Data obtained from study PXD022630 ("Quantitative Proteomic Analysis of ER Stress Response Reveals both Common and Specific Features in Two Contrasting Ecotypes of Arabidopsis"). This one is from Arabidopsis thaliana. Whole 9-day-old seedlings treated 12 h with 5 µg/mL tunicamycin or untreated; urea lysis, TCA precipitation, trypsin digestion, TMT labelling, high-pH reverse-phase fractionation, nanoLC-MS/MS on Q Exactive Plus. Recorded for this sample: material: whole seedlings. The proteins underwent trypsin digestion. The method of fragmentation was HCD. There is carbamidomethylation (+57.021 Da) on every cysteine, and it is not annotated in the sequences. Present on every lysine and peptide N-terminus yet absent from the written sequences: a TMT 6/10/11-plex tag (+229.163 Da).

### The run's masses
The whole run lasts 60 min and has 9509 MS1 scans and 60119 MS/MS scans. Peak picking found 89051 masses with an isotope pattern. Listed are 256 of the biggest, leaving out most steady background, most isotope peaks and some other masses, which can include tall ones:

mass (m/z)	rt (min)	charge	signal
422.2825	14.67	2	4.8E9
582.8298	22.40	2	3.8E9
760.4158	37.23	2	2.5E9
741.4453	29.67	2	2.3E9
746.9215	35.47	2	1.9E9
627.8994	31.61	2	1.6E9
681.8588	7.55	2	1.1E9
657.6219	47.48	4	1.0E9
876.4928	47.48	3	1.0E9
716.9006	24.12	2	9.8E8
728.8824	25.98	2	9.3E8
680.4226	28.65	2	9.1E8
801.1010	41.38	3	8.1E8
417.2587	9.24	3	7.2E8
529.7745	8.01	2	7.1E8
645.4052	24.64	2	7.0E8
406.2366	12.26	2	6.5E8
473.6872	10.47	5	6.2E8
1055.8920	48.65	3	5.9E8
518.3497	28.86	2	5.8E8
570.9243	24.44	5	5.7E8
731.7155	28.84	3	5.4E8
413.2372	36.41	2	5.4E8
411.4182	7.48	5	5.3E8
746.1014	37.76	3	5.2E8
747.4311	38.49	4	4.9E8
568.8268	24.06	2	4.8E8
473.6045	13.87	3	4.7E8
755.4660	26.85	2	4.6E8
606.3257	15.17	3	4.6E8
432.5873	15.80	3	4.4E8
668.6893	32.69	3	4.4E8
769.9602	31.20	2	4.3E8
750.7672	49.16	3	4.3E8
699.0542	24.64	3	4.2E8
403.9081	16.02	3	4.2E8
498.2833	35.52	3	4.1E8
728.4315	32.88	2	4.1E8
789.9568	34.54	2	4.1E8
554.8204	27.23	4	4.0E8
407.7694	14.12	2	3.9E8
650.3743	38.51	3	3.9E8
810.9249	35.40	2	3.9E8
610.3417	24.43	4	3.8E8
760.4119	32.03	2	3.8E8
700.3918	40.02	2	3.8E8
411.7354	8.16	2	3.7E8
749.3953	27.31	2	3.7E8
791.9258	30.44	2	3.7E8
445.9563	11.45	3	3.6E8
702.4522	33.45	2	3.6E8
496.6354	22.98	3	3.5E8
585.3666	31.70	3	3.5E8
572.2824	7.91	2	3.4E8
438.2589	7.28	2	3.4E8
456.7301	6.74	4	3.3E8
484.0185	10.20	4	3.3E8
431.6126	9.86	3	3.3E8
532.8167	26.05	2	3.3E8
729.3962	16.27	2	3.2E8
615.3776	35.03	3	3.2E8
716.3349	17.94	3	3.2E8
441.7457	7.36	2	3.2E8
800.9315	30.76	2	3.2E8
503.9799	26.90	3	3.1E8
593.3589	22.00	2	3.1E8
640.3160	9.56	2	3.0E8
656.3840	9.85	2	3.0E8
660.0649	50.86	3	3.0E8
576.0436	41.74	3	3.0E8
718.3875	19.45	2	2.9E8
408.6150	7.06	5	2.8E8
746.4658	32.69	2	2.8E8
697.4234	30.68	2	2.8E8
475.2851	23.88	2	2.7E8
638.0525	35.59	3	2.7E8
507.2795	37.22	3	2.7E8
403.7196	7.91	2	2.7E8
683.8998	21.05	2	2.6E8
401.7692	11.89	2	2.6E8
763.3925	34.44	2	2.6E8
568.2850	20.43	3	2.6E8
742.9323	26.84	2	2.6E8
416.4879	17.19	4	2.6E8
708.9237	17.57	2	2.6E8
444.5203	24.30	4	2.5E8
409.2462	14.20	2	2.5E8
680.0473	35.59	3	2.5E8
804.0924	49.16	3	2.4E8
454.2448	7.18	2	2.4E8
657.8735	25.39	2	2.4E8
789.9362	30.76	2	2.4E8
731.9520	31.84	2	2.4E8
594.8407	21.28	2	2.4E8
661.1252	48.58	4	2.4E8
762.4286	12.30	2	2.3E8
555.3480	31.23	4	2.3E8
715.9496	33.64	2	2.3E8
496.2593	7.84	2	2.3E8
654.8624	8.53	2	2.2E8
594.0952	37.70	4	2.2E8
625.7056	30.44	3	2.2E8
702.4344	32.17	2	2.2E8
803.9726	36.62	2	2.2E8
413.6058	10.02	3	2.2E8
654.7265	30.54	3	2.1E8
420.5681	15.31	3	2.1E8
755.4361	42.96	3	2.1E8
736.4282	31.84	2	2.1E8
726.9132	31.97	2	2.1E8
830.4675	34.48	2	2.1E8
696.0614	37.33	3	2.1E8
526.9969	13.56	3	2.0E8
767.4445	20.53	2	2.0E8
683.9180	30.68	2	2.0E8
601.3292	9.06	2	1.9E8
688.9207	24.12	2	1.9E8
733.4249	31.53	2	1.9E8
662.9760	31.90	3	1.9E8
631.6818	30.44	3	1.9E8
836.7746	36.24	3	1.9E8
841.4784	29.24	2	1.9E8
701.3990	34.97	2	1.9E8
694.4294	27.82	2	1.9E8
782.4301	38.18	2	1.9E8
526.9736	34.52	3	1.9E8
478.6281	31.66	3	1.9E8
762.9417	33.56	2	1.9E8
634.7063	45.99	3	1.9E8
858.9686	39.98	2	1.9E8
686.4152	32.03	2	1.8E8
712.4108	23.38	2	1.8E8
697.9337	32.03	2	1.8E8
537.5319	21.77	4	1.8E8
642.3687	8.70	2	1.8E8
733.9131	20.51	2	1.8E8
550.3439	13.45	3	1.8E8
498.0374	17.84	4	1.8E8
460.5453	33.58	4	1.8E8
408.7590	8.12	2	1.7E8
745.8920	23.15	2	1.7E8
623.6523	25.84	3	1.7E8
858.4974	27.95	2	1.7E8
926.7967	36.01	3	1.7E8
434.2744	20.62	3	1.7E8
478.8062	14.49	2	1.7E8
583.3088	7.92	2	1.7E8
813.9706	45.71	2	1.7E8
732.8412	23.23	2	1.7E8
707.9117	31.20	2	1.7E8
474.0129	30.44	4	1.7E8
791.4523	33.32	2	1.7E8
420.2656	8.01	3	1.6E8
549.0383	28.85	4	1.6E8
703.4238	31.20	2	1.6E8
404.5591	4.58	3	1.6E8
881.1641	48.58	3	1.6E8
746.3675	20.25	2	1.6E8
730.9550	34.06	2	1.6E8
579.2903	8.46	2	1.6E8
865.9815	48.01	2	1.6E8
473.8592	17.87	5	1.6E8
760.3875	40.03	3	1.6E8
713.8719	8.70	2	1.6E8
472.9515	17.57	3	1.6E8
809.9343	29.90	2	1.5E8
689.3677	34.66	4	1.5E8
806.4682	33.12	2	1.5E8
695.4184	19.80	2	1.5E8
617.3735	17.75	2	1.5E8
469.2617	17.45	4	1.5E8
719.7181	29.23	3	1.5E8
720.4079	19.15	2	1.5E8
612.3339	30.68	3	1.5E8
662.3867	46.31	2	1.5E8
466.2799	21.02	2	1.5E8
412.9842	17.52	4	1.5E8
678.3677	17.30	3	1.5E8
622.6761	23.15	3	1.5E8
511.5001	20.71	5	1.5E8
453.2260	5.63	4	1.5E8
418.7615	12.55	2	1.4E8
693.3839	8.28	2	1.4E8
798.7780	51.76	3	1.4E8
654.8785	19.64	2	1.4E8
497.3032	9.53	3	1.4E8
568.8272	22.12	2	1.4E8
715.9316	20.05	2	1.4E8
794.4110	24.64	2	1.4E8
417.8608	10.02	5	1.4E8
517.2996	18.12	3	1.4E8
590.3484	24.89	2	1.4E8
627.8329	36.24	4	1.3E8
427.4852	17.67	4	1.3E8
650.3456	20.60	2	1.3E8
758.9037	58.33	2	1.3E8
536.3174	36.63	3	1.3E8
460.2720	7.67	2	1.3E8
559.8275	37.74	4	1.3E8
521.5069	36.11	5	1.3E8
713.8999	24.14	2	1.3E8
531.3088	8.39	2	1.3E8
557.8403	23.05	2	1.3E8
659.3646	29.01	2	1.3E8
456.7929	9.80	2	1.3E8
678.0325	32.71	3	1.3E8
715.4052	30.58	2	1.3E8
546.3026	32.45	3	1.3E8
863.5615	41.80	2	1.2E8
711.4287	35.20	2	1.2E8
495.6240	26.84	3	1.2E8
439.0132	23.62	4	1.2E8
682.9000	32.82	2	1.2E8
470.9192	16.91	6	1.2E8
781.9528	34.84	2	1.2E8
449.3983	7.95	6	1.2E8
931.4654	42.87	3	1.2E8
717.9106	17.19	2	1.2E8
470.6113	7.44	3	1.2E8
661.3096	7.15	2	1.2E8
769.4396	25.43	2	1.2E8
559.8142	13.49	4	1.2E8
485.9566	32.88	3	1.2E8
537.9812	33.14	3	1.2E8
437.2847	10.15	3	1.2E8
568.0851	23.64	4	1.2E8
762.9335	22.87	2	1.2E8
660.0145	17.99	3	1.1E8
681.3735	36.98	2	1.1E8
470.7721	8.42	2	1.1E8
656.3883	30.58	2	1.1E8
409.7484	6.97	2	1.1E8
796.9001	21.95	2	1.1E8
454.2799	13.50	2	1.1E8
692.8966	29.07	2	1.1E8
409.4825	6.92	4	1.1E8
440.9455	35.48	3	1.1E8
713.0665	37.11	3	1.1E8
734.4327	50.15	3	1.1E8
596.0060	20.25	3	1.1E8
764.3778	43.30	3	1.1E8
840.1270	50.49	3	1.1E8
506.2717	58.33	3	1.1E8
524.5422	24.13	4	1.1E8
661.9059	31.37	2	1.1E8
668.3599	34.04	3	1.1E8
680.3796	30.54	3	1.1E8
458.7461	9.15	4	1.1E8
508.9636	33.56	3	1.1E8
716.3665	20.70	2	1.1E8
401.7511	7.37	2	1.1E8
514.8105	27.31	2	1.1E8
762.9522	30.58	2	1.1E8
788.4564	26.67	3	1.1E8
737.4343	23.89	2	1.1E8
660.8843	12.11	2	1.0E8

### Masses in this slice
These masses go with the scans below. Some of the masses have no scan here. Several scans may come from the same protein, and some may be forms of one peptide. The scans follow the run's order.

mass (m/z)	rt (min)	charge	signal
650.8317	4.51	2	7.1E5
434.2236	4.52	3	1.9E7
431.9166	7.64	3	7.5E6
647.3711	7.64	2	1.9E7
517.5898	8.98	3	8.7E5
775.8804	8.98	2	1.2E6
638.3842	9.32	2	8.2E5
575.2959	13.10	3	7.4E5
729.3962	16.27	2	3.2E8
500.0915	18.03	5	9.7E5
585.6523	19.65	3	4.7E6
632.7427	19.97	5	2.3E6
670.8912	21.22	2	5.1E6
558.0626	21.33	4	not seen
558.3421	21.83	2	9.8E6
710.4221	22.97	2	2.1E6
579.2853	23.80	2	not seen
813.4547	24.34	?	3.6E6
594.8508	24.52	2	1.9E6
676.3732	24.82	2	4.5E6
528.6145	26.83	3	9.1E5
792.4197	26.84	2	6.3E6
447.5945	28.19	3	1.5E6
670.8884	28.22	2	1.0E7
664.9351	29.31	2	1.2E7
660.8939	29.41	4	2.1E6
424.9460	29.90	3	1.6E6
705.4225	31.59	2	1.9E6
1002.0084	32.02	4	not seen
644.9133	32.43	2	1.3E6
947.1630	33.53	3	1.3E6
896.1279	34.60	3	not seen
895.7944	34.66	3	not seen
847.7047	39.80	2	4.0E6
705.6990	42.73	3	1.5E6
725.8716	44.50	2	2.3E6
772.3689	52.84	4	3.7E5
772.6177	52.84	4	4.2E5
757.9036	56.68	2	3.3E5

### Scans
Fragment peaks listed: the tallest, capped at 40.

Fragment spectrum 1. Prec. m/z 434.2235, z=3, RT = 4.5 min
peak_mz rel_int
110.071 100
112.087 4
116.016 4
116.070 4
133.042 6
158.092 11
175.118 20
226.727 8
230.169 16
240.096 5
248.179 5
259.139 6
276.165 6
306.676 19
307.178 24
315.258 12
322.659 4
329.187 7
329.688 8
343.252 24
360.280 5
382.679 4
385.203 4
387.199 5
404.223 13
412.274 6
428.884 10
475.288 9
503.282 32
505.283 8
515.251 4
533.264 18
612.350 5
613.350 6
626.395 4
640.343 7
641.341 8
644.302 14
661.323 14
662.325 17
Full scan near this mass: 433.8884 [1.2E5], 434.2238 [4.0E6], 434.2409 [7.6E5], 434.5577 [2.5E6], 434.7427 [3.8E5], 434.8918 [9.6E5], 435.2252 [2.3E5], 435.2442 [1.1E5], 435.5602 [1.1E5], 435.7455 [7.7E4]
Possible sequences:
  ICHQEQTR (firm)
Protein: DNA damage-binding protein 1a (DDB1A, Q9M0V3) (or a close relative)
Peak labels: imm(H) = 110.071; imm(R-NH3) = 112.087; imm(C(cam)) = 133.042; y1-NH3 = 158.092; y1 = 175.118; cleaved tag = 230.169; y2-NH3 = 259.139; y2 = 276.165; a1 = 315.258; b1 = 343.252; y3-NH3 = 387.199; y3 = 404.223; a2 = 475.288; b2 = 503.282; y4-H2O = 515.251; y4 = 533.264; a3 = 612.350; b3 = 640.343; y5-NH3 = 644.302; y5 = 661.323

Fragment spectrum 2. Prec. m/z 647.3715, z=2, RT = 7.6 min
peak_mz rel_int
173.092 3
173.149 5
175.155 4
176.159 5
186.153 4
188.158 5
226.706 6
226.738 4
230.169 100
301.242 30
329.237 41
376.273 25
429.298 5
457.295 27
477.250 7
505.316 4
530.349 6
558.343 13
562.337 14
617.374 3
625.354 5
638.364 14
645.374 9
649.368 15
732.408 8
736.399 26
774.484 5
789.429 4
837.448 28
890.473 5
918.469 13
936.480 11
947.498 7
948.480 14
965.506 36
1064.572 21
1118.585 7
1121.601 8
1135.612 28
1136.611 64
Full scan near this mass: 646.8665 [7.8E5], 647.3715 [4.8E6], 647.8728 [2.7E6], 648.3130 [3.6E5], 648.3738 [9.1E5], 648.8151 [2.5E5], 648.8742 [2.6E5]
Possible sequences:
  VQTSSGEK (firm)
Protein: Malate dehydrogenase 1, cytoplasmic (MDH1, P93819)
Peak labels: cleaved tag = 230.169; a1 = 301.242; b1 = 329.237; y1 = 376.273; a2 = 429.298; b2 = 457.295; y2 = 505.316; a3 = 530.349; b3 = 558.343; y3 = 562.337; a4 = 617.374; parent-H2O(2+) = 638.364; b4 = 645.374; y4 = 649.368; b5 = 732.408; y5 = 736.399; b6 = 789.429; y6 = 837.448; a7 = 890.473; b7 = 918.469; y7-H2O = 947.498; y7-NH3 = 948.480; y7 = 965.506

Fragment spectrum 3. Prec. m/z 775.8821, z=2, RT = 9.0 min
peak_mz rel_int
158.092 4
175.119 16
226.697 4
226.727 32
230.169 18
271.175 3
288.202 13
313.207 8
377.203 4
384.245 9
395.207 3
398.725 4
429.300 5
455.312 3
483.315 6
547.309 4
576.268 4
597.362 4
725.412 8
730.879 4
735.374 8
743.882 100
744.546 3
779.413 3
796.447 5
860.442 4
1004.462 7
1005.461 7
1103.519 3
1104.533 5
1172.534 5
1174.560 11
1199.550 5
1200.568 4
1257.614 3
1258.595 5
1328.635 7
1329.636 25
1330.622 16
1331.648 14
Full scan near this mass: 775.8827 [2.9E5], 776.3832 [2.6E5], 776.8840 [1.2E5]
Possible sequences:
  M[Oxidation]AVNQACNELR (firm)
Protein: Ubiquitin-like modifier-activating enzyme 5 (At1g05350, O23034)
Peak labels: y1-NH3 = 158.092; y1 = 175.119; cleaved tag = 230.169; y2-NH3 = 271.175; y2 = 288.202; b1 = 377.203; b2-CH4SO = 384.245; b3-CH4SO = 483.315; b3 = 547.309; b4-CH4SO = 597.362; b5-CH4SO = 725.412; parent-CH4SO(2+) = 743.882; b6-CH4SO = 796.447; b6 = 860.442; y8 = 1004.462; y8 isotope = 1005.461; y9 = 1103.519; y10 = 1174.560; b9-CH4SO = 1199.550; b9-CH4SO isotope = 1200.568

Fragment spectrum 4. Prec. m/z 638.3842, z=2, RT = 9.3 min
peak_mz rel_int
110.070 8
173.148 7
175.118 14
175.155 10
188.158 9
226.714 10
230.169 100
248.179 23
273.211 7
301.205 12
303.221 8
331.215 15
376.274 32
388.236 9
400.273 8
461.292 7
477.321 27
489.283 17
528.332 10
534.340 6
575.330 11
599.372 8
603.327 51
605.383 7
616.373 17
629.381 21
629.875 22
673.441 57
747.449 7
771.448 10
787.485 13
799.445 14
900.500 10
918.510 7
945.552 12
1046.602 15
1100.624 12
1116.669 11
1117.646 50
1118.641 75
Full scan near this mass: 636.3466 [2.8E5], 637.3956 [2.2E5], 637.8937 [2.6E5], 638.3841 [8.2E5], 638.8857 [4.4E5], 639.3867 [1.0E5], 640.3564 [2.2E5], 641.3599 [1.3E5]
Possible sequences:
  TGTNPVTK (firm)
Protein: WD-40 repeat-containing protein MSI4 (MSI4, O22607)
Peak labels: cleaved tag = 230.169; a1 = 303.221; b1 = 331.215; y1 = 376.274; b2 = 388.236; a3 = 461.292; y2 = 477.321; b3 = 489.283; a4 = 575.330; b4 = 603.327; parent-H2O(2+) = 629.381; parent-NH3(2+) = 629.875; y4 = 673.441; a6 = 771.448; y5 = 787.485; b6 = 799.445; b7 = 900.500; y7 = 945.552

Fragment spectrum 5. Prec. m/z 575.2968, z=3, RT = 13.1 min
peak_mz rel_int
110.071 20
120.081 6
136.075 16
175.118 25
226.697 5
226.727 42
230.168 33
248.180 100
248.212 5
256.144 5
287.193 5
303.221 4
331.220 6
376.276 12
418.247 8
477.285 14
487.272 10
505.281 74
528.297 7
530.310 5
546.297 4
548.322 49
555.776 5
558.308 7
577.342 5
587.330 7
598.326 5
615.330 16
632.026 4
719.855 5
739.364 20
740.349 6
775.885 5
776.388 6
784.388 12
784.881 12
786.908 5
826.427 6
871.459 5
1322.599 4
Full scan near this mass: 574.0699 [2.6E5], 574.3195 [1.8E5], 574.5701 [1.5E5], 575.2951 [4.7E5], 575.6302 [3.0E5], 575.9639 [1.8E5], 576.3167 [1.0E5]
Possible sequences: not identified

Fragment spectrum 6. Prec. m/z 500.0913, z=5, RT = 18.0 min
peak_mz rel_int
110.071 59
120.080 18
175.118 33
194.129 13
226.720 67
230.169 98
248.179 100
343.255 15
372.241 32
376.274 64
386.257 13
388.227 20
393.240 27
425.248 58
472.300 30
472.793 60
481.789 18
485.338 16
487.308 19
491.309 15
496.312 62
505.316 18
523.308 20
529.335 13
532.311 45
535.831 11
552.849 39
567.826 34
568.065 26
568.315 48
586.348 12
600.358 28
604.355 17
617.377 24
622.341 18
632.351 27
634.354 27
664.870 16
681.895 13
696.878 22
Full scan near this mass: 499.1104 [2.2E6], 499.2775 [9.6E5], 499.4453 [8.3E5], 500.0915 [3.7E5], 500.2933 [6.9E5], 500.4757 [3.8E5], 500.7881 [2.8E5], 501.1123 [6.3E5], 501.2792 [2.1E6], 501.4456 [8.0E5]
Possible sequences:
  KM[Oxidation]DLTAEELKEEK (firm)
Protein: Malate dehydrogenase 1, cytoplasmic (MDH1, P93819) (or a close relative)
Peak labels: cleaved tag = 230.169; y1 = 376.274; b3(2+) = 425.248; b4(2+) = 481.789; y2-H2O = 487.308; y4(2+) = 496.312; y2 = 505.316; b5-H2O(2+) = 523.308; b5(2+) = 532.311; y5(2+) = 552.849; b6(2+) = 567.826; y6(2+) = 617.377; b7(2+) = 632.351; y3 = 634.354; y7(2+) = 681.895; b8(2+) = 696.878

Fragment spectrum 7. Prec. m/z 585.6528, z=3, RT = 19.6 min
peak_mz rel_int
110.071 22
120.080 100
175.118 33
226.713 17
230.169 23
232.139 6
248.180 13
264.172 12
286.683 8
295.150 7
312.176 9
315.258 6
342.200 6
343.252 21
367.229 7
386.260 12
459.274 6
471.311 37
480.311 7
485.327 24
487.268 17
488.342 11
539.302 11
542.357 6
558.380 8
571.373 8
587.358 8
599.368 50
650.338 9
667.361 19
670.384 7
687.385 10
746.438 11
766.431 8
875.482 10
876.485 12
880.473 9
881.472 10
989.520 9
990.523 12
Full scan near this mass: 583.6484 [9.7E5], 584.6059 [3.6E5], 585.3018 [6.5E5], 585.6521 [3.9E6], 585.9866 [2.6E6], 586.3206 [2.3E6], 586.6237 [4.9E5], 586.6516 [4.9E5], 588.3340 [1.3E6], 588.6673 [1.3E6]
Possible sequences:
  LQQFENVQNLHR (firm)
Protein: Protein VAC14 homolog (VAC14, Q9ZU97)
Peak labels: imm(H) = 110.071; imm(F) = 120.080; y1 = 175.118; cleaved tag = 230.169; y2-NH3 = 295.150; y2 = 312.176; a1 = 315.258; b1 = 343.252; b2 = 471.311; y4 = 539.302; a3 = 571.373; b3 = 599.368; y5-NH3 = 650.338; y5 = 667.361; b4 = 746.438; y6 = 766.431; b5 = 875.482; y7 = 880.473; b6 = 989.520

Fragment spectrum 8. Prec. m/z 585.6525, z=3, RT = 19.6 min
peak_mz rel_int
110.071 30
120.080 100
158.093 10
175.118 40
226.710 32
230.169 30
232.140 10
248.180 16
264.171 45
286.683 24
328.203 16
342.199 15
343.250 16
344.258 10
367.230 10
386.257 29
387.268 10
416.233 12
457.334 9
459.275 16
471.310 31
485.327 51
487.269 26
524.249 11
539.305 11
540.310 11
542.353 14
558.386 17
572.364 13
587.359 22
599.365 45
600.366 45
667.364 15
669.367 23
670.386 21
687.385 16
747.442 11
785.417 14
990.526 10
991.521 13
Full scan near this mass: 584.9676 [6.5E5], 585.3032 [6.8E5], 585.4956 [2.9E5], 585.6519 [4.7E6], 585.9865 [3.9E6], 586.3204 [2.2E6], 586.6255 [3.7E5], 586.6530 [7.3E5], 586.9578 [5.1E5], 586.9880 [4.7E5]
Same precursor as scan 7 and at about the same time. The peaks in common include scan 7's b1, b2, b3, y1, y4 and y5.
Possible sequences:
  LQQFENVQNLHR (firm)
Protein: Protein VAC14 homolog (VAC14, Q9ZU97)
Peak labels: imm(H) = 110.071; imm(F) = 120.080; y1-NH3 = 158.093; y1 = 175.118; cleaved tag = 230.169; b1 = 343.250; b2 = 471.310; y4 = 539.305; b3 = 599.365; y5 = 667.364; y8-H2O = 991.521

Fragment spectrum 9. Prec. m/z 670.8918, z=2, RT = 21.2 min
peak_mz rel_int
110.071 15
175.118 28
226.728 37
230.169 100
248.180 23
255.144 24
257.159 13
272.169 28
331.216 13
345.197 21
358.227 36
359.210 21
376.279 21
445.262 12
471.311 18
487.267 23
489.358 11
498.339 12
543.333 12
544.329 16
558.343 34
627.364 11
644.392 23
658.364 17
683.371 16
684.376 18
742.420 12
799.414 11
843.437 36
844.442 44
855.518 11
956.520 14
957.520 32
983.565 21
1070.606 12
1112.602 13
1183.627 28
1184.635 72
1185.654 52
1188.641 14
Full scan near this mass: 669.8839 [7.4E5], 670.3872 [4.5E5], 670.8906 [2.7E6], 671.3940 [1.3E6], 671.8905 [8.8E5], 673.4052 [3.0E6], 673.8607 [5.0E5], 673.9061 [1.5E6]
Possible sequences:
  EQLGGEIIPR (good)
Protein: DNA damage-binding protein 1a (DDB1A, Q9M0V3)
Peak labels: y1 = 175.118; cleaved tag = 230.169; y2-NH3 = 255.144; y2 = 272.169; a1 = 331.216; b1 = 359.210; b2 = 487.267; y4 = 498.339; b6 = 843.437; b7 = 956.520

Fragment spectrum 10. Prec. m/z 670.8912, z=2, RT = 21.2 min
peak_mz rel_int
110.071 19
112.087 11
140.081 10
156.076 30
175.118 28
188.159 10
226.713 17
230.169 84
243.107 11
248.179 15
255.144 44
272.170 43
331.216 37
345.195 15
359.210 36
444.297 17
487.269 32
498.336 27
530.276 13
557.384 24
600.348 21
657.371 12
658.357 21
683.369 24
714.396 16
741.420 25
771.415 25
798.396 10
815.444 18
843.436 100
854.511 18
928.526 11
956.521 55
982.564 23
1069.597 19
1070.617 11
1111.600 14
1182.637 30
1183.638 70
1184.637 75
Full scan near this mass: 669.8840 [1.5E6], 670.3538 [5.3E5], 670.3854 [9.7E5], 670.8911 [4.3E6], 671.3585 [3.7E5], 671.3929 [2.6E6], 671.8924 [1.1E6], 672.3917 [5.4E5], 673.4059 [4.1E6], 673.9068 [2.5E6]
The same precursor as scan 9 and at about the same time. Recurring here: that scan's b1, b2, b6, b7, y1, y2 and y4.
Possible sequences:
  EQLGGEIIPR (good)
Protein: DNA damage-binding protein 1a (DDB1A, Q9M0V3)
Peak labels: imm(R-NH3) = 112.087; y1 = 175.118; cleaved tag = 230.169; y2-NH3 = 255.144; y2 = 272.170; a1 = 331.216; b1 = 359.210; b2 = 487.269; y4 = 498.336; b3 = 600.348; b4 = 657.371; b5 = 714.396; y7 = 741.420; a6 = 815.444; b6 = 843.436; y8 = 854.511; a7 = 928.526; b7 = 956.521; y9 = 982.564; b8 = 1069.597; b8 isotope = 1070.617

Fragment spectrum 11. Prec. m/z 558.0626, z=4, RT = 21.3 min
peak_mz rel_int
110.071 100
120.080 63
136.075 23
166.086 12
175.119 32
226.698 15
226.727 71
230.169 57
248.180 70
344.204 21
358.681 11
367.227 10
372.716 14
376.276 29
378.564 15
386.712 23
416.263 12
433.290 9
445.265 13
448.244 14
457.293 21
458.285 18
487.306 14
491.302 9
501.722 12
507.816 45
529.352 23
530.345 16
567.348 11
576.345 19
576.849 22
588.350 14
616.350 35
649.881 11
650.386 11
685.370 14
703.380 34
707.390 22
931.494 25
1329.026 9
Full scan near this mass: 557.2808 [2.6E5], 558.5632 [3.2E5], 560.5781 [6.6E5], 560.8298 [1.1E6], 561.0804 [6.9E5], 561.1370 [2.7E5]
Possible sequences:
  SVAESIDFHTIGNKPR (firm)
Protein: Serine/threonine-protein phosphatase 5 (PAPP5, Q84XU2)
Peak labels: imm(H) = 110.071; imm(F) = 120.080; y1 = 175.119; cleaved tag = 230.169; y6(2+) = 457.293; b3 = 487.306; y7(2+) = 507.816; y8(2+) = 576.345; y8(2+) isotope = 576.849; a4 = 588.350; b4 = 616.350; y9(2+) = 649.881; y9(2+) isotope = 650.386; b5-H2O = 685.370; b5 = 703.380; y10(2+) = 707.390; b7 = 931.494

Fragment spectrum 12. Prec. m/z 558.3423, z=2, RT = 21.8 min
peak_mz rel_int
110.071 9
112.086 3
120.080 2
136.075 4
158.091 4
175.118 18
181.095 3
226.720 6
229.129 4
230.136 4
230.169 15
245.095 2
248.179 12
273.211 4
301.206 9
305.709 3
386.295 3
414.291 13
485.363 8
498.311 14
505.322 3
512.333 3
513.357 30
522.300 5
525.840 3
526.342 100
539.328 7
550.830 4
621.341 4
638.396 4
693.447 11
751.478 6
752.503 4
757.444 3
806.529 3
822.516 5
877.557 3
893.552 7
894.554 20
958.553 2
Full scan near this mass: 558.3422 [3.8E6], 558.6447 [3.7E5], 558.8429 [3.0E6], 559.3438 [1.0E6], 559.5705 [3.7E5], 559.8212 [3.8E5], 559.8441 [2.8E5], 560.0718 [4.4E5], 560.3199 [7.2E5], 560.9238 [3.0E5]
Possible sequences:
  ALVPM[Oxidation]IAR (firm)
Protein: Malate dehydrogenase 1, cytoplasmic (MDH1, P93819) (or a close relative)
Peak labels: imm(R-NH3) = 112.086; y1-NH3 = 158.091; y1 = 175.118; y2-NH3 = 229.129; cleaved tag = 230.169; a1 = 273.211; b1 = 301.206; a2 = 386.295; b2 = 414.291; a3 = 485.363; b3 = 513.357; parent-CH4SO(2+) = 526.342; y5-CH4SO = 539.328; y6-CH4SO = 638.396; b5-CH4SO = 693.447; y7-CH4SO = 751.478; b5 = 757.444; b6-CH4SO = 806.529; b7-CH4SO = 877.557

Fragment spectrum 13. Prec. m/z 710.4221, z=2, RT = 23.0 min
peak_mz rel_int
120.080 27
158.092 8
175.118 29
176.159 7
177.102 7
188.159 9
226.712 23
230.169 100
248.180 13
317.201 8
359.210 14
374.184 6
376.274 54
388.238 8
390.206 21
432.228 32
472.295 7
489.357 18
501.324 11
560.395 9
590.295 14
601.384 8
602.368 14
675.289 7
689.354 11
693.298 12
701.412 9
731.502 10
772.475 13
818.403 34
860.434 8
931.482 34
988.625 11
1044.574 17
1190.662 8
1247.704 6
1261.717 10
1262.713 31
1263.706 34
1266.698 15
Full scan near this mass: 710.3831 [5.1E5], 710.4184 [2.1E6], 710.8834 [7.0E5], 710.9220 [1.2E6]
Possible sequences:
  SDGTVELIK (firm)
Protein: hypothetical protein (AXX17_At2g31050, A0A178VSG3)
Peak labels: cleaved tag = 230.169; b1 = 317.201; y1 = 376.274; b2 = 432.228; y2 = 489.357; b4 = 590.295; parent-H2O(2+) = 701.412; b6 = 818.403; b7 = 931.482; y7 = 988.625; b8 = 1044.574

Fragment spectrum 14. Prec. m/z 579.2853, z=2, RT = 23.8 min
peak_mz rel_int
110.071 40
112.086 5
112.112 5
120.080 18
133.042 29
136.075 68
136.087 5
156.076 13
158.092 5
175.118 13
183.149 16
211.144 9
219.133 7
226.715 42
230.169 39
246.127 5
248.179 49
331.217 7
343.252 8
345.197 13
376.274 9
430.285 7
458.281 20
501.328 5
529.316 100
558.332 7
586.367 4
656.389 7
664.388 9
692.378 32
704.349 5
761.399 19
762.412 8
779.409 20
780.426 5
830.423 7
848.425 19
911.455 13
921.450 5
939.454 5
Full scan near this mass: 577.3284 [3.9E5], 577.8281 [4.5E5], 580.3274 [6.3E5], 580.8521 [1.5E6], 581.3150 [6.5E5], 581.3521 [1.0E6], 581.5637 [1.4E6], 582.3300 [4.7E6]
Possible sequences:
  DLAYSCLS (good)
Protein: Malate dehydrogenase 1, cytoplasmic (MDH1, P93819) (or a close relative)
Peak labels: imm(C(cam)) = 133.042; imm(Y) = 136.075; y2 = 219.133; cleaved tag = 230.169; b1 = 345.197; a2 = 430.285; b2 = 458.281; a3 = 501.328; b3 = 529.316; a4 = 664.388; b4 = 692.378; b5-H2O = 761.399; b5-H2O isotope = 762.412; b5 = 779.409; b5 isotope = 780.426; a6 = 911.455; b6 = 939.454

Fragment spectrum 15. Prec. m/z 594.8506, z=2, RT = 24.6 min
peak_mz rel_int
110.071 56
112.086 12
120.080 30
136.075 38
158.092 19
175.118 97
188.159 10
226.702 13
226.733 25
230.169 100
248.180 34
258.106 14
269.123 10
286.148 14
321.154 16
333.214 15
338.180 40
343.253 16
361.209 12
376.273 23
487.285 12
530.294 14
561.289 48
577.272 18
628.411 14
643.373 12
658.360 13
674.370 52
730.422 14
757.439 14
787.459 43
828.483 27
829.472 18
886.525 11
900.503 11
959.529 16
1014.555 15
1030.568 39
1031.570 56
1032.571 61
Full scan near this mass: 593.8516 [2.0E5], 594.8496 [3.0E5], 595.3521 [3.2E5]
Possible sequences:
  MAEILVQR (firm)
Protein: Protein VAC14 homolog (VAC14, Q9ZU97)
Peak labels: imm(R-NH3) = 112.086; y1-NH3 = 158.092; y1 = 175.118; cleaved tag = 230.169; y2-NH3 = 286.148; a1 = 333.214; b1 = 361.209; b3 = 561.289; y5 = 628.411; b4 = 674.370; b5 = 787.459; y7 = 828.483; b6 = 886.525

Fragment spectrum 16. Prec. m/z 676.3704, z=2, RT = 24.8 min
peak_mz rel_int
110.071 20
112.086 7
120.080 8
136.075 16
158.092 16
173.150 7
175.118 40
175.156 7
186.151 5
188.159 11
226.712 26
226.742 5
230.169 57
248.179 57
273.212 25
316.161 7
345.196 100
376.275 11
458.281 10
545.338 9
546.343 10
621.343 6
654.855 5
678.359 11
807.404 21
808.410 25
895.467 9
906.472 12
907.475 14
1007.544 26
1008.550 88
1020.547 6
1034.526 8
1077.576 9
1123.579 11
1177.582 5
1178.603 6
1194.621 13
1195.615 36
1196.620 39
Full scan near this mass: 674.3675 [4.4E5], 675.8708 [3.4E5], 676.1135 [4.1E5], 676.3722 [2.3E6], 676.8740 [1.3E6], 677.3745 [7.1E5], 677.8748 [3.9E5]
Possible sequences:
  GGNYWSLGLR (tentative)
  DLGFDLVTSR (speculative)
Another sequence also explains some of the peaks.
Protein: Transmembrane protein (At5g46060, A0A178UFX2), if the peptide is right
Peak labels (top candidate): imm(R-NH3) = 112.086; imm(Y) = 136.075; y1-NH3 = 158.092; y1 = 175.118; cleaved tag = 230.169; y5 = 545.338; b4 = 621.343; b5 = 807.404; b7 = 1007.544; y8 = 1008.550; b9 = 1177.582; b9 isotope = 1178.603

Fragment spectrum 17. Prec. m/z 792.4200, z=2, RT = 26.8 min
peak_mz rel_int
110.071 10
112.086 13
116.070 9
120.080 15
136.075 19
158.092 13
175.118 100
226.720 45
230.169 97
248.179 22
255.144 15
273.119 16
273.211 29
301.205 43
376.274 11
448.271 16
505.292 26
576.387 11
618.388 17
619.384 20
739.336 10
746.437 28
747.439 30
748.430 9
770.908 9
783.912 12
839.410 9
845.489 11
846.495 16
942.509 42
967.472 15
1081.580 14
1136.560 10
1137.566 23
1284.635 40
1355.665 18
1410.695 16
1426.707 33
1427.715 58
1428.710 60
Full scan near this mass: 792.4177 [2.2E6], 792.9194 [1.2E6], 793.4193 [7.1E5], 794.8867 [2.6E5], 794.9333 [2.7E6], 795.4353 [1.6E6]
Possible sequences:
  AFGLQVSAAGYDR (firm)
Protein: Dihydrolipoyl dehydrogenase 2, chloroplastic (LPD2, F4JLP5)
Peak labels: imm(R-NH3) = 112.086; imm(F) = 120.080; imm(Y) = 136.075; y1-NH3 = 158.092; y1 = 175.118; cleaved tag = 230.169; y2-NH3 = 273.119; a1 = 273.211; b1 = 301.205; b2 = 448.271; b3 = 505.292; b4 = 618.388; y7 = 739.336; b5 = 746.437; parent-NH3(2+) = 783.912; b6 = 845.489; y11 = 1136.560

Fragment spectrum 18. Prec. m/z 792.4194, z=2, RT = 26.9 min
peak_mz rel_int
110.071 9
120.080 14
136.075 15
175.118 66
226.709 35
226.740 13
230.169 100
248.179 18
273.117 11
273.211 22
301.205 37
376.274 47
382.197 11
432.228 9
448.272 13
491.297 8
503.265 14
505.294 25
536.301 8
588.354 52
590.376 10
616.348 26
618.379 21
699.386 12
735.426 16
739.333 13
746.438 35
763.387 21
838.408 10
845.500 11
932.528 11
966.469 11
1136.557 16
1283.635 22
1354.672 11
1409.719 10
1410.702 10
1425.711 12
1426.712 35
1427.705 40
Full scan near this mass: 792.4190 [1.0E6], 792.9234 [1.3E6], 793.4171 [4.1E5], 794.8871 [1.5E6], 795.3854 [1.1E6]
Same precursor as scan 17 and at about the same time. Shared peaks include that scan's b2, b3, b4, b5, b6, y1, y7 and y11.
Possible sequences:
  AFGLQVSAAGYDR (firm)
Protein: Dihydrolipoyl dehydrogenase 2, chloroplastic (LPD2, F4JLP5)
Peak labels: imm(F) = 120.080; imm(Y) = 136.075; y1 = 175.118; cleaved tag = 230.169; y2-NH3 = 273.117; a1 = 273.211; b1 = 301.205; b2 = 448.272; b3 = 505.294; a4 = 590.376; b4 = 618.379; y7 = 739.333; b5 = 746.438; y8 = 838.408; b6 = 845.500; b7 = 932.528; y9 = 966.469; y11 = 1136.557; y12 = 1283.635; b12 = 1409.719; b12 isotope = 1410.702
Further peaks fit a co-eluting peptide: SDALM[Oxidation]LSGESAM[Oxidation]GQFPDK, charge 3, m/z 792.06; its peaks: y1 = 376.274; b2 = 432.228; y2 = 491.297; b3 = 503.265; y3 = 588.354; b4 = 616.348; y4 = 735.426; b5 = 763.387

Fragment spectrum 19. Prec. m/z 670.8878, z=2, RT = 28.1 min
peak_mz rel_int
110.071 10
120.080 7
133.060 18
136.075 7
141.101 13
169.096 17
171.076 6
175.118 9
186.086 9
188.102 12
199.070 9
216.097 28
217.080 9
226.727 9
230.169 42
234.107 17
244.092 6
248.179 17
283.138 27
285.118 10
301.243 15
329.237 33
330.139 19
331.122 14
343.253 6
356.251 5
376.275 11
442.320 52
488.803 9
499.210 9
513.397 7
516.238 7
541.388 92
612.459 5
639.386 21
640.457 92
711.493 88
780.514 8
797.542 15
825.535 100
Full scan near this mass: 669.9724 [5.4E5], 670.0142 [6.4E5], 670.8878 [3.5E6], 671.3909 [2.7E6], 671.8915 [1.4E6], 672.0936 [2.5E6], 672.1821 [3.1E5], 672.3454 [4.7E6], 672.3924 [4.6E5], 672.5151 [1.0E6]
Possible sequences:
  VLVVANPANTN (firm)
Protein: Malate dehydrogenase 1, cytoplasmic (MDH1, P93819) (or a close relative)
Peak labels: y1 = 133.060; int PA-CO = 141.101; int PA = 169.096; int AN = 186.086; y2-H2O = 216.097; y2-NH3 = 217.080; cleaved tag = 230.169; y2 = 234.107; int ANP = 283.138; a1 = 301.243; b1 = 329.237; y3-H2O = 330.139; y3-NH3 = 331.122; b2 = 442.320; y5-NH3 = 499.210; a3 = 513.397; y5 = 516.238; b3 = 541.388; a4 = 612.459; b4 = 640.457; b5 = 711.493; a6 = 797.542; b6 = 825.535

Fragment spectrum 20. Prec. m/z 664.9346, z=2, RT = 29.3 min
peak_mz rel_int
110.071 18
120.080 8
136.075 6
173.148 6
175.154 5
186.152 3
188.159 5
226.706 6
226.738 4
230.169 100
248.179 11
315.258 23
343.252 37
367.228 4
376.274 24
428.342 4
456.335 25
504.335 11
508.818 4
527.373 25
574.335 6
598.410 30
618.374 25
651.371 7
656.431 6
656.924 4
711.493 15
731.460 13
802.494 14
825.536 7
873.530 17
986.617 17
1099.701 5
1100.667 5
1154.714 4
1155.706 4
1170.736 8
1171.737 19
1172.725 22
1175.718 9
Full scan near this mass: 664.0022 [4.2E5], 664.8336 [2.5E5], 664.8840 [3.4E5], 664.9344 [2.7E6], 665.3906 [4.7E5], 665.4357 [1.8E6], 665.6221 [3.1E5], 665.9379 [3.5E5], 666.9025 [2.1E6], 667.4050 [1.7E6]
Possible sequences:
  LLAAINQK (firm)
Protein: DNA damage-binding protein 1a (DDB1A, Q9M0V3)
Peak labels: cleaved tag = 230.169; a1 = 315.258; b1 = 343.252; y1 = 376.274; a2 = 428.342; b2 = 456.335; y2 = 504.335; b3 = 527.373; b4 = 598.410; y3 = 618.374; b5 = 711.493; y4 = 731.460; y5 = 802.494; b6 = 825.536; y6 = 873.530; y7 = 986.617

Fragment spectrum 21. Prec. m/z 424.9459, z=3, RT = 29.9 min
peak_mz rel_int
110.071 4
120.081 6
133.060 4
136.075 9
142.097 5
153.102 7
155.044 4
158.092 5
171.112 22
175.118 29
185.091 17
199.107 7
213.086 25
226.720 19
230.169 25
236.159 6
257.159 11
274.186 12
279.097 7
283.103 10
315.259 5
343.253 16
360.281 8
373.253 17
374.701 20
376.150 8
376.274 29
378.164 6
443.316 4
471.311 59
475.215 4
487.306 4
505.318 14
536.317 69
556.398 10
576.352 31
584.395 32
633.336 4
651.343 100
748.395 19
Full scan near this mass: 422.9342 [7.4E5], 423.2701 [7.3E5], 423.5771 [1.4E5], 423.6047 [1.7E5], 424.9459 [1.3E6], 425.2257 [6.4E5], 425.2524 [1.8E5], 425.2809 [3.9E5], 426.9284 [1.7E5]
Possible sequences:
  LQLIAEK (tentative)
  LQLLAEK (speculative)
I/L variants: identical fragment masses.
Protein: DNA damage-binding protein 1a (DDB1A, Q9M0V3) (or a close relative)
Peak labels (top candidate): cleaved tag = 230.169; a1 = 315.259; b1 = 343.253; y1 = 376.274; a2 = 443.316; b2 = 471.311; y2-H2O = 487.306; y2 = 505.318; a3 = 556.398; y3 = 576.352; b3 = 584.395

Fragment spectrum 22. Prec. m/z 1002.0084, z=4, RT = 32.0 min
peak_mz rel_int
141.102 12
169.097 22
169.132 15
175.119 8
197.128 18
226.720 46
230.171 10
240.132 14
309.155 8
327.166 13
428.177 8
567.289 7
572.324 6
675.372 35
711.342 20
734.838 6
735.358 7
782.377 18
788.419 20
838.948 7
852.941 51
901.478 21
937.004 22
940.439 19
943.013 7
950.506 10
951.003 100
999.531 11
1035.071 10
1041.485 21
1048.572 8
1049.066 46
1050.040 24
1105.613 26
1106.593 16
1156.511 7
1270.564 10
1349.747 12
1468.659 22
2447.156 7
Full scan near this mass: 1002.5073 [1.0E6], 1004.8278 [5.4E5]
Possible sequences:
  DNLYEQKPEEPVPVIPAASPTNDTSAAGSSFASR at M+1 (firm)
Protein: Probable ADP-ribosylation factor GTPase-activating protein AGD9 (AGD9, Q9FIQ0)
Peak labels: int PA-CO = 141.102; int PA = 169.097; int PV-CO = 169.132; y1 = 175.119; int PV = 197.128; cleaved tag = 230.171; int PAA = 240.132; int PAAS = 327.166; int PTND = 428.177; y5 = 567.289; b3 = 572.324; b7(2+) = 675.372; y7 = 711.342; y15(2+) = 734.838; y8 = 782.377; b9(2+) = 788.419; b10(2+) = 852.941; b11(2+) = 901.478; y10 = 940.439; b12(2+) = 951.003; b13(2+) = 999.531; y11 = 1041.485; b14(2+) = 1049.066; b15(2+) = 1105.613; y12 = 1156.511; y13 = 1270.564; b7 = 1349.747; y15 = 1468.659

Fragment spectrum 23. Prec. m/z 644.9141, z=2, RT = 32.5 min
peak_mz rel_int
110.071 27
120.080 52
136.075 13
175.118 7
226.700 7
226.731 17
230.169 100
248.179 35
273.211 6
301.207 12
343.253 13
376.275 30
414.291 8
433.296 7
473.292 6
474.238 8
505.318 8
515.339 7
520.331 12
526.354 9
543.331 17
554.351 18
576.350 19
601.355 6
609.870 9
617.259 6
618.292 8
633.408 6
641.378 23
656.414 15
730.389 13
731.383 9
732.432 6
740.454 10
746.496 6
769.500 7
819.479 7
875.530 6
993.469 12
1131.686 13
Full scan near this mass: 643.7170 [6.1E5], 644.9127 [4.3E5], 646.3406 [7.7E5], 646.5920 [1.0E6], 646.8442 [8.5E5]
Possible sequences:
  ALELLSGK (firm)
Protein: hypothetical protein (AXX17_At2g31050, A0A178VSG3)
Peak labels: cleaved tag = 230.169; a1 = 273.211; b1 = 301.207; y1 = 376.275; b2 = 414.291; y2 = 433.296; a3 = 515.339; y3 = 520.331; b3 = 543.331; y4 = 633.408; b4 = 656.414; y5 = 746.496; b5 = 769.500; y6 = 875.530

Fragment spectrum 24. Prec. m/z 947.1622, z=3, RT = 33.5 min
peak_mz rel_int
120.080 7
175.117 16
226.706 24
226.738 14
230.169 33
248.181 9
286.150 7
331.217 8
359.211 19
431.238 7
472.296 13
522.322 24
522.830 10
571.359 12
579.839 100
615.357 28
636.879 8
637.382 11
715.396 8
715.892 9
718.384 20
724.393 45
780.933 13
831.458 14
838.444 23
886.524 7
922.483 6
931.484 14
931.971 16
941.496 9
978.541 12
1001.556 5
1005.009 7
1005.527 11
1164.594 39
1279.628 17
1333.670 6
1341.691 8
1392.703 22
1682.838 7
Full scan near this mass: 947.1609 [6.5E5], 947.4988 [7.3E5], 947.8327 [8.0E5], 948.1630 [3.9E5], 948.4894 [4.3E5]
Possible sequences:
  ELVKDDAW[Dioxidation]LDGEFISTVQQR (good)
Protein: Malate dehydrogenase 1, cytoplasmic (MDH1, P93819)
Peak labels: imm(F) = 120.080; y1 = 175.117; cleaved tag = 230.169; y2-NH3 = 286.150; a1 = 331.217; b1 = 359.211; y3 = 431.238; b2 = 472.296; b5(2+) = 522.322; b5(2+) isotope = 522.830; b3 = 571.359; b6(2+) = 579.839; b7(2+) = 615.357; b8-H2O(2+) = 715.396; b8-NH3(2+) = 715.892; y6 = 718.384; b8(2+) = 724.393; b9(2+) = 780.933; y7 = 831.458; b10(2+) = 838.444; b12-H2O(2+) = 922.483; b12(2+) = 931.484; b12(2+) isotope = 931.971; parent-NH3(3+) = 941.496; y8 = 978.541; b13(2+) = 1005.009; b13(2+) isotope = 1005.527; y10 = 1164.594; y11 = 1279.628; y12 = 1392.703

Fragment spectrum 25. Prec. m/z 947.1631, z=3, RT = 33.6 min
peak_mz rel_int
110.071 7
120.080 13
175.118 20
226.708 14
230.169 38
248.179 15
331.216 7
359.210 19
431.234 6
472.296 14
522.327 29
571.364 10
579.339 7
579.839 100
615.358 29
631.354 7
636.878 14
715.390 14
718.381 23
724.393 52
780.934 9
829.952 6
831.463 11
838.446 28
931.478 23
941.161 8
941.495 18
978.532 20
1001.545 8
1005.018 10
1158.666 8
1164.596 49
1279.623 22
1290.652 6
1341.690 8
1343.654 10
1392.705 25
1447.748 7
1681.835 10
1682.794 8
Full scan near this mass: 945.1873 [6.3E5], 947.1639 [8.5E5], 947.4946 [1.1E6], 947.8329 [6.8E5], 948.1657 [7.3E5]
The same precursor as scan 24 and at about the same time. Shared peaks include that scan's y1, y3, y6, y7, y8, y10, y11 and y12.
Possible sequences:
  ELVKDDAW[Dioxidation]LDGEFISTVQQR (good)
Protein: Malate dehydrogenase 1, cytoplasmic (MDH1, P93819)
Peak labels: imm(F) = 120.080; y1 = 175.118; cleaved tag = 230.169; a1 = 331.216; b1 = 359.210; y3 = 431.234; b2 = 472.296; b5(2+) = 522.327; b3 = 571.364; b6(2+) = 579.839; b7(2+) = 615.358; y5 = 631.354; b8-H2O(2+) = 715.390; y6 = 718.381; b8(2+) = 724.393; b9(2+) = 780.934; y7 = 831.463; b10(2+) = 838.446; b12(2+) = 931.478; parent-H2O(3+) = 941.161; parent-NH3(3+) = 941.495; y8 = 978.532; b13(2+) = 1005.018; b6 = 1158.666; y10 = 1164.596; y11 = 1279.623; y12 = 1392.705

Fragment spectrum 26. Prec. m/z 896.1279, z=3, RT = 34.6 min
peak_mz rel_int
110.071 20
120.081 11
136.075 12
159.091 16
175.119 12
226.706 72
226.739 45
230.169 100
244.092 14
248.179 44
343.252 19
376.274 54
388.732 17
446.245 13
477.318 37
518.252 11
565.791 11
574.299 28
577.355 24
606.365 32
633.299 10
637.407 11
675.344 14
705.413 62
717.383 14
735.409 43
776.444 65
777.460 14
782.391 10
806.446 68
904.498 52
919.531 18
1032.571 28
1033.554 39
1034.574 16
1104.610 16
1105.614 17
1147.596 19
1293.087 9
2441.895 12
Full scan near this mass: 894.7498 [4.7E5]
Possible sequences:
  ISFQAQQDM[Oxidation]SSIANLAEETK at M+1 (firm)
Protein: Probable ADP-ribosylation factor GTPase-activating protein AGD9 (AGD9, Q9FIQ0)
Peak labels: imm(F) = 120.081; cleaved tag = 230.169; int QD = 244.092; b1 = 343.252; y1 = 376.274; y2 = 477.318; b3 = 577.355; y3 = 606.365; b4 = 705.413; y4 = 735.409; b5 = 776.444; b5 isotope = 777.460; y5 = 806.446; b6 = 904.498; y6 = 919.531; b7 = 1032.571; y8 = 1104.610; y8 isotope = 1105.614; b8 = 1147.596

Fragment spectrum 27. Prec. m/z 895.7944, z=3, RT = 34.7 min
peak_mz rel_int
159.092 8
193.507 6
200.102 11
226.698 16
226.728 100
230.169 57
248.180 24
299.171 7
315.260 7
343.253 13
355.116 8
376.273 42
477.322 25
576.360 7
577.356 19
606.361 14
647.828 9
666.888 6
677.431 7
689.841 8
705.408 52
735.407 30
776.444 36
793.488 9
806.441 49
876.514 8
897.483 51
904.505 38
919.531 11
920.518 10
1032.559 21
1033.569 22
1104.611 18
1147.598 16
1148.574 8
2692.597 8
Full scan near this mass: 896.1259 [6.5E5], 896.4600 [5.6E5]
Possible sequences:
  ISFQAQQDM[Oxidation]SSIANLAEETK (firm)
Protein: Probable ADP-ribosylation factor GTPase-activating protein AGD9 (AGD9, Q9FIQ0)
Peak labels: int QA = 200.102; cleaved tag = 230.169; int IAN = 299.171; a1 = 315.260; b1 = 343.253; y1 = 376.273; y2 = 477.322; b3 = 577.356; y3 = 606.361; b4 = 705.408; y4 = 735.407; b5 = 776.444; y5 = 806.441; a6 = 876.514; b6 = 904.505; y6 = 919.531; y6 isotope = 920.518; b7 = 1032.559; y7 = 1033.569; y8 = 1104.611; b8 = 1147.598

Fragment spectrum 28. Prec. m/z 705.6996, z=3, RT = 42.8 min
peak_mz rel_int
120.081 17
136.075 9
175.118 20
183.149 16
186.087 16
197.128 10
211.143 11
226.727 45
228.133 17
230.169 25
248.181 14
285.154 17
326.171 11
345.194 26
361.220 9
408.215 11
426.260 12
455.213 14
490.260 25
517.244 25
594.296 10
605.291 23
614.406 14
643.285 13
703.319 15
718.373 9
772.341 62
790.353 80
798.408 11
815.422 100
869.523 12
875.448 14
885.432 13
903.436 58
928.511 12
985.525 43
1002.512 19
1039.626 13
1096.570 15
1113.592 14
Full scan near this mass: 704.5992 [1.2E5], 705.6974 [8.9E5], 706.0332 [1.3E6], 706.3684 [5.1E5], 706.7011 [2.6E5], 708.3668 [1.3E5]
Possible sequences:
  N[Deamidated]GDWSIVQGLPIDEVSR (firm)
Protein: Malate dehydrogenase 1, cytoplasmic (MDH1, P93819)
Peak labels: y1 = 175.118; int LP-CO = 183.149; int QG = 186.087; int LP = 211.143; int VQ = 228.133; cleaved tag = 230.169; int VQG = 285.154; int PID = 326.171; b1 = 345.194; y3 = 361.220; y7(2+) = 408.215; int PIDE = 455.213; y4 = 490.260; b3 = 517.244; y5 = 605.291; b4 = 703.319; y6 = 718.373; b5-H2O = 772.341; b5 = 790.353; y7-NH3 = 798.408; y7 = 815.422; a6 = 875.448; b6-H2O = 885.432; b6 = 903.436; y8 = 928.511; y9 = 985.525; b7 = 1002.512; y10-NH3 = 1096.570; y10 = 1113.592

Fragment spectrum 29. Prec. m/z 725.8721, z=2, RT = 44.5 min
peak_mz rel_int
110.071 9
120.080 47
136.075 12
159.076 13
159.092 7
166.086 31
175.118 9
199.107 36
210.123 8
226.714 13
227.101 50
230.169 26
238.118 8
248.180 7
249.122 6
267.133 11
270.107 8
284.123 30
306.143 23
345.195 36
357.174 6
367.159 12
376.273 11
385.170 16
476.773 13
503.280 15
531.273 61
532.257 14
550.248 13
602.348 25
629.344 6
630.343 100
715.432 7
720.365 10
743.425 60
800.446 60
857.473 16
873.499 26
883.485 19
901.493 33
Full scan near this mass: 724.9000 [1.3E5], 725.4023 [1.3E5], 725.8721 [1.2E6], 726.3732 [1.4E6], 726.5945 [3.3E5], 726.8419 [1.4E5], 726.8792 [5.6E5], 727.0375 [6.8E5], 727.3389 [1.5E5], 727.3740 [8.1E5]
Possible sequences:
  DWVLGTPEGTF (firm)
Protein: Malate dehydrogenase 1, cytoplasmic (MDH1, P93819)
Peak labels: imm(F) = 120.080; int GT = 159.076; imm(W) = 159.092; y1 = 166.086; int TP = 199.107; int PE = 227.101; cleaved tag = 230.169; y2-H2O = 249.122; y2 = 267.133; int PEG = 284.123; y3-H2O = 306.143; b1 = 345.195; int GTPE = 385.170; a2 = 503.280; b2 = 531.273; y5 = 550.248; a3 = 602.348; b3 = 630.343; a4 = 715.432; b4 = 743.425; b5 = 800.446; a6 = 873.499; b6-H2O = 883.485; b6 = 901.493

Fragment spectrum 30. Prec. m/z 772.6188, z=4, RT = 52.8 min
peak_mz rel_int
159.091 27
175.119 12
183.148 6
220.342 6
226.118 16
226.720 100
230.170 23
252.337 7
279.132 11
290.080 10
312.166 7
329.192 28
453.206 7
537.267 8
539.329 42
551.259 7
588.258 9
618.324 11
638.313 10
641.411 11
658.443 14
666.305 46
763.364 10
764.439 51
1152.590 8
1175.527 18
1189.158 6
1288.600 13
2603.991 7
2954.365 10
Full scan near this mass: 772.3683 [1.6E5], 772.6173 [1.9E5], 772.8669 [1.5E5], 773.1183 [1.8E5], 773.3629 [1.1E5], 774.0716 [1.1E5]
Possible sequences:
  FCEPPEEGLMCELLWSDPQPLPGR at M+1 (good)
Protein: Serine/threonine-protein phosphatase 5 (PAPP5, Q84XU2)
Peak labels: imm(W) = 159.091; y1 = 175.119; int PQ = 226.118; cleaved tag = 230.170; int CE = 290.080; y3-NH3 = 312.166; y3 = 329.192; b2 = 537.267; y5 = 539.329; a3 = 638.313; b3 = 666.305; b4 = 763.364; y7 = 764.439; y10 = 1152.590; b8 = 1175.527; b9 = 1288.600

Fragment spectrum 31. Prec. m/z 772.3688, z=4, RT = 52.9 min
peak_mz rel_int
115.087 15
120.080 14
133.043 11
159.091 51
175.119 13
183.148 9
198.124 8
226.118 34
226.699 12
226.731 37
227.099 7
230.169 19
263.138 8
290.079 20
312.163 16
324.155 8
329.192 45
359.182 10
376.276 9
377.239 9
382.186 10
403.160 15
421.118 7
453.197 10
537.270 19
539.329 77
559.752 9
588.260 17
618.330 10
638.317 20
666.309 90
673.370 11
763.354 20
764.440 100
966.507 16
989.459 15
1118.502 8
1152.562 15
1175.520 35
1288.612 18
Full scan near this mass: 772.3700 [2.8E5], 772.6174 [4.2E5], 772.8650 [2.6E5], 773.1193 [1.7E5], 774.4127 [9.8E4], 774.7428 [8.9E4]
Possible sequences:
  FCEPPEEGLMCELLWSDPQPLPGR (firm)
Protein: Serine/threonine-protein phosphatase 5 (PAPP5, Q84XU2)
Peak labels: imm(F) = 120.080; imm(C(cam)) = 133.043; imm(W) = 159.091; y1 = 175.119; int PQ-CO = 198.124; int PQ = 226.118; int EP = 227.099; cleaved tag = 230.169; int CE = 290.079; y3-NH3 = 312.163; int EPP = 324.155; y3 = 329.192; b1 = 377.239; int CEL = 403.160; int MCE = 421.118; int EPPE = 453.197; b2 = 537.270; y5 = 539.329; a3 = 638.317; b3 = 666.309; b4 = 763.354; y7 = 764.440; y9 = 966.507; b6 = 989.459; b7 = 1118.502; b8 = 1175.520; b9 = 1288.612

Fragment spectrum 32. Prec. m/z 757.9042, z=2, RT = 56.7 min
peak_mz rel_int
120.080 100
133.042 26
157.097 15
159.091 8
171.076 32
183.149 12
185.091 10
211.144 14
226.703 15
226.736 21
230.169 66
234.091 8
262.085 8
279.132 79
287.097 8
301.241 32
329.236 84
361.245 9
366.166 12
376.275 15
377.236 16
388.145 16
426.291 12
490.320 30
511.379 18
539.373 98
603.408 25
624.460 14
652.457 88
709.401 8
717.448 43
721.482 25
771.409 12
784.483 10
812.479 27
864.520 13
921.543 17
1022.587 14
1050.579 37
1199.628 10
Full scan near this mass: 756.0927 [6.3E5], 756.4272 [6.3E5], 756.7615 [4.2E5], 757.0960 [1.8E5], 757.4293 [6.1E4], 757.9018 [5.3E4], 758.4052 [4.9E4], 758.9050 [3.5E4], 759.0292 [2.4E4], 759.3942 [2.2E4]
Possible sequences:
  FLLNFGEVSPY (firm)
Protein: Ubiquitin-like modifier-activating enzyme 5 (At1g05350, O23034)
Peak labels: imm(F) = 120.080; cleaved tag = 230.169; y2 = 279.132; y3 = 366.166; b1 = 377.236; b2 = 490.320; b3 = 603.408; b4 = 717.448; b5 = 864.520; b6 = 921.543; a7 = 1022.587; b7 = 1050.579

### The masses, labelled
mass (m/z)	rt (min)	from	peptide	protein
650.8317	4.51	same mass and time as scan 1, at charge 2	ICHQEQTR	DDB1A (or a close relative)
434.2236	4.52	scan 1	ICHQEQTR	DDB1A (or a close relative)
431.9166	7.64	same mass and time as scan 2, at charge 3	VQTSSGEK	MDH1
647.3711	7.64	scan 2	VQTSSGEK	MDH1
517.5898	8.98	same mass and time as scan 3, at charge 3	M[Oxidation]AVNQACNELR	At1g05350
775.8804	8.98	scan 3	M[Oxidation]AVNQACNELR	At1g05350
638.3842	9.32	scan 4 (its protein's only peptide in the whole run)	TGTNPVTK	MSI4 (rests on one peptide)
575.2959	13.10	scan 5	unlabelled	-
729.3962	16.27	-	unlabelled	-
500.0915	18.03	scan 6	KM[Oxidation]DLTAEELKEEK	MDH1 (or a close relative)
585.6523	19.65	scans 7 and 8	LQQFENVQNLHR	VAC14
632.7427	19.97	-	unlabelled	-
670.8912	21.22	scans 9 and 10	EQLGGEIIPR	DDB1A
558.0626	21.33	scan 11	SVAESIDFHTIGNKPR	PAPP5
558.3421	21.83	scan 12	ALVPM[Oxidation]IAR	MDH1 (or a close relative)
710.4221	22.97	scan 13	SDGTVELIK	hypothetical protein (A0A178VSG3)
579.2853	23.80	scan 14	DLAYSCLS	MDH1 (or a close relative)
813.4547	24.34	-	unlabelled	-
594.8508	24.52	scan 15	MAEILVQR	VAC14
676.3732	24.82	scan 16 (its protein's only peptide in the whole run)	GGNYWSLGLR (uncertain)	Transmembrane protein (A0A178UFX2), if the peptide is right (rests on one peptide)
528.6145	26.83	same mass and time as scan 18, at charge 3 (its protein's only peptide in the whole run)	AFGLQVSAAGYDR	LPD2 (rests on one peptide)
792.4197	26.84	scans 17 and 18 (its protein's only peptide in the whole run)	AFGLQVSAAGYDR	LPD2 (rests on one peptide)
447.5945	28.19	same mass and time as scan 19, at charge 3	VLVVANPANTN	MDH1 (or a close relative)
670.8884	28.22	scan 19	VLVVANPANTN	MDH1 (or a close relative)
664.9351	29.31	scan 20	LLAAINQK	DDB1A
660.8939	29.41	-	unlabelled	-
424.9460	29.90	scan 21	LQLIAEK (I or L uncertain)	DDB1A (or a close relative)
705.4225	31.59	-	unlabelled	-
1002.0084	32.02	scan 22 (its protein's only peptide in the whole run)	DNLYEQKPEEPVPVIPAASPTNDTSAAGSSFASR at M+1	AGD9 (rests on one peptide)
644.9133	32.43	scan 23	ALELLSGK	hypothetical protein (A0A178VSG3)
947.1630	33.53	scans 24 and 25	ELVKDDAW[Dioxidation]LDGEFISTVQQR	MDH1
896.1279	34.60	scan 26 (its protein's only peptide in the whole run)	ISFQAQQDM[Oxidation]SSIANLAEETK at M+1	AGD9 (rests on one peptide)
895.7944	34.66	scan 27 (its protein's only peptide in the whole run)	ISFQAQQDM[Oxidation]SSIANLAEETK	AGD9 (rests on one peptide)
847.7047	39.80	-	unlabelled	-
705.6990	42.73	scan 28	N[Deamidated]GDWSIVQGLPIDEVSR	MDH1
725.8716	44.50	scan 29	DWVLGTPEGTF	MDH1
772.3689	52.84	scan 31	FCEPPEEGLMCELLWSDPQPLPGR	PAPP5
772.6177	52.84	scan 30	FCEPPEEGLMCELLWSDPQPLPGR at M+1	PAPP5
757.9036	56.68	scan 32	FLLNFGEVSPY	At1g05350

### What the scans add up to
- Scans 1, 9, 10, 20 and 21: 4 peptides of DNA damage-binding protein 1a (DDB1A, Q9M0V3). These scans cover residues 574-583, 718-725, 813-819 and 835-842 of its 1088 residues. 2 of the peptides could also come from a close relative.
- Scans 2, 6, 12, 14, 19, 24, 25, 28 and 29: 8 peptides of Malate dehydrogenase 1, cytoplasmic (MDH1, P93819). These scans cover residues 20-27, 127-137, 201-208, 212-231, 257-267, 294-310 and 312-332 of its 332 residues. 4 of the peptides could also come from a close relative.
- Scans 3 and 32: 2 peptides of Ubiquitin-like modifier-activating enzyme 5 (At1g05350, O23034). These scans cover residues 202-212 and 285-295 of its 431 residues.
- Scans 7, 8 and 15: 2 peptides of Protein VAC14 homolog (VAC14, Q9ZU97). These scans cover residues 256-263 and 658-669 of its 743 residues.
- Scans 11, 30 and 31: 2 peptides of Serine/threonine-protein phosphatase 5 (PAPP5, Q84XU2). These scans cover residues 146-161 and 412-435 of its 538 residues.
- Scans 13 and 23: 2 peptides of hypothetical protein (AXX17_At2g31050, A0A178VSG3). These scans cover residues 71-79 and 272-279 of its 401 residues.
- Scans 22, 26 and 27: 2 peptides of Probable ADP-ribosylation factor GTPase-activating protein AGD9 (AGD9, Q9FIQ0). These scans cover residues 207-240 and 364-383 of its 402 residues.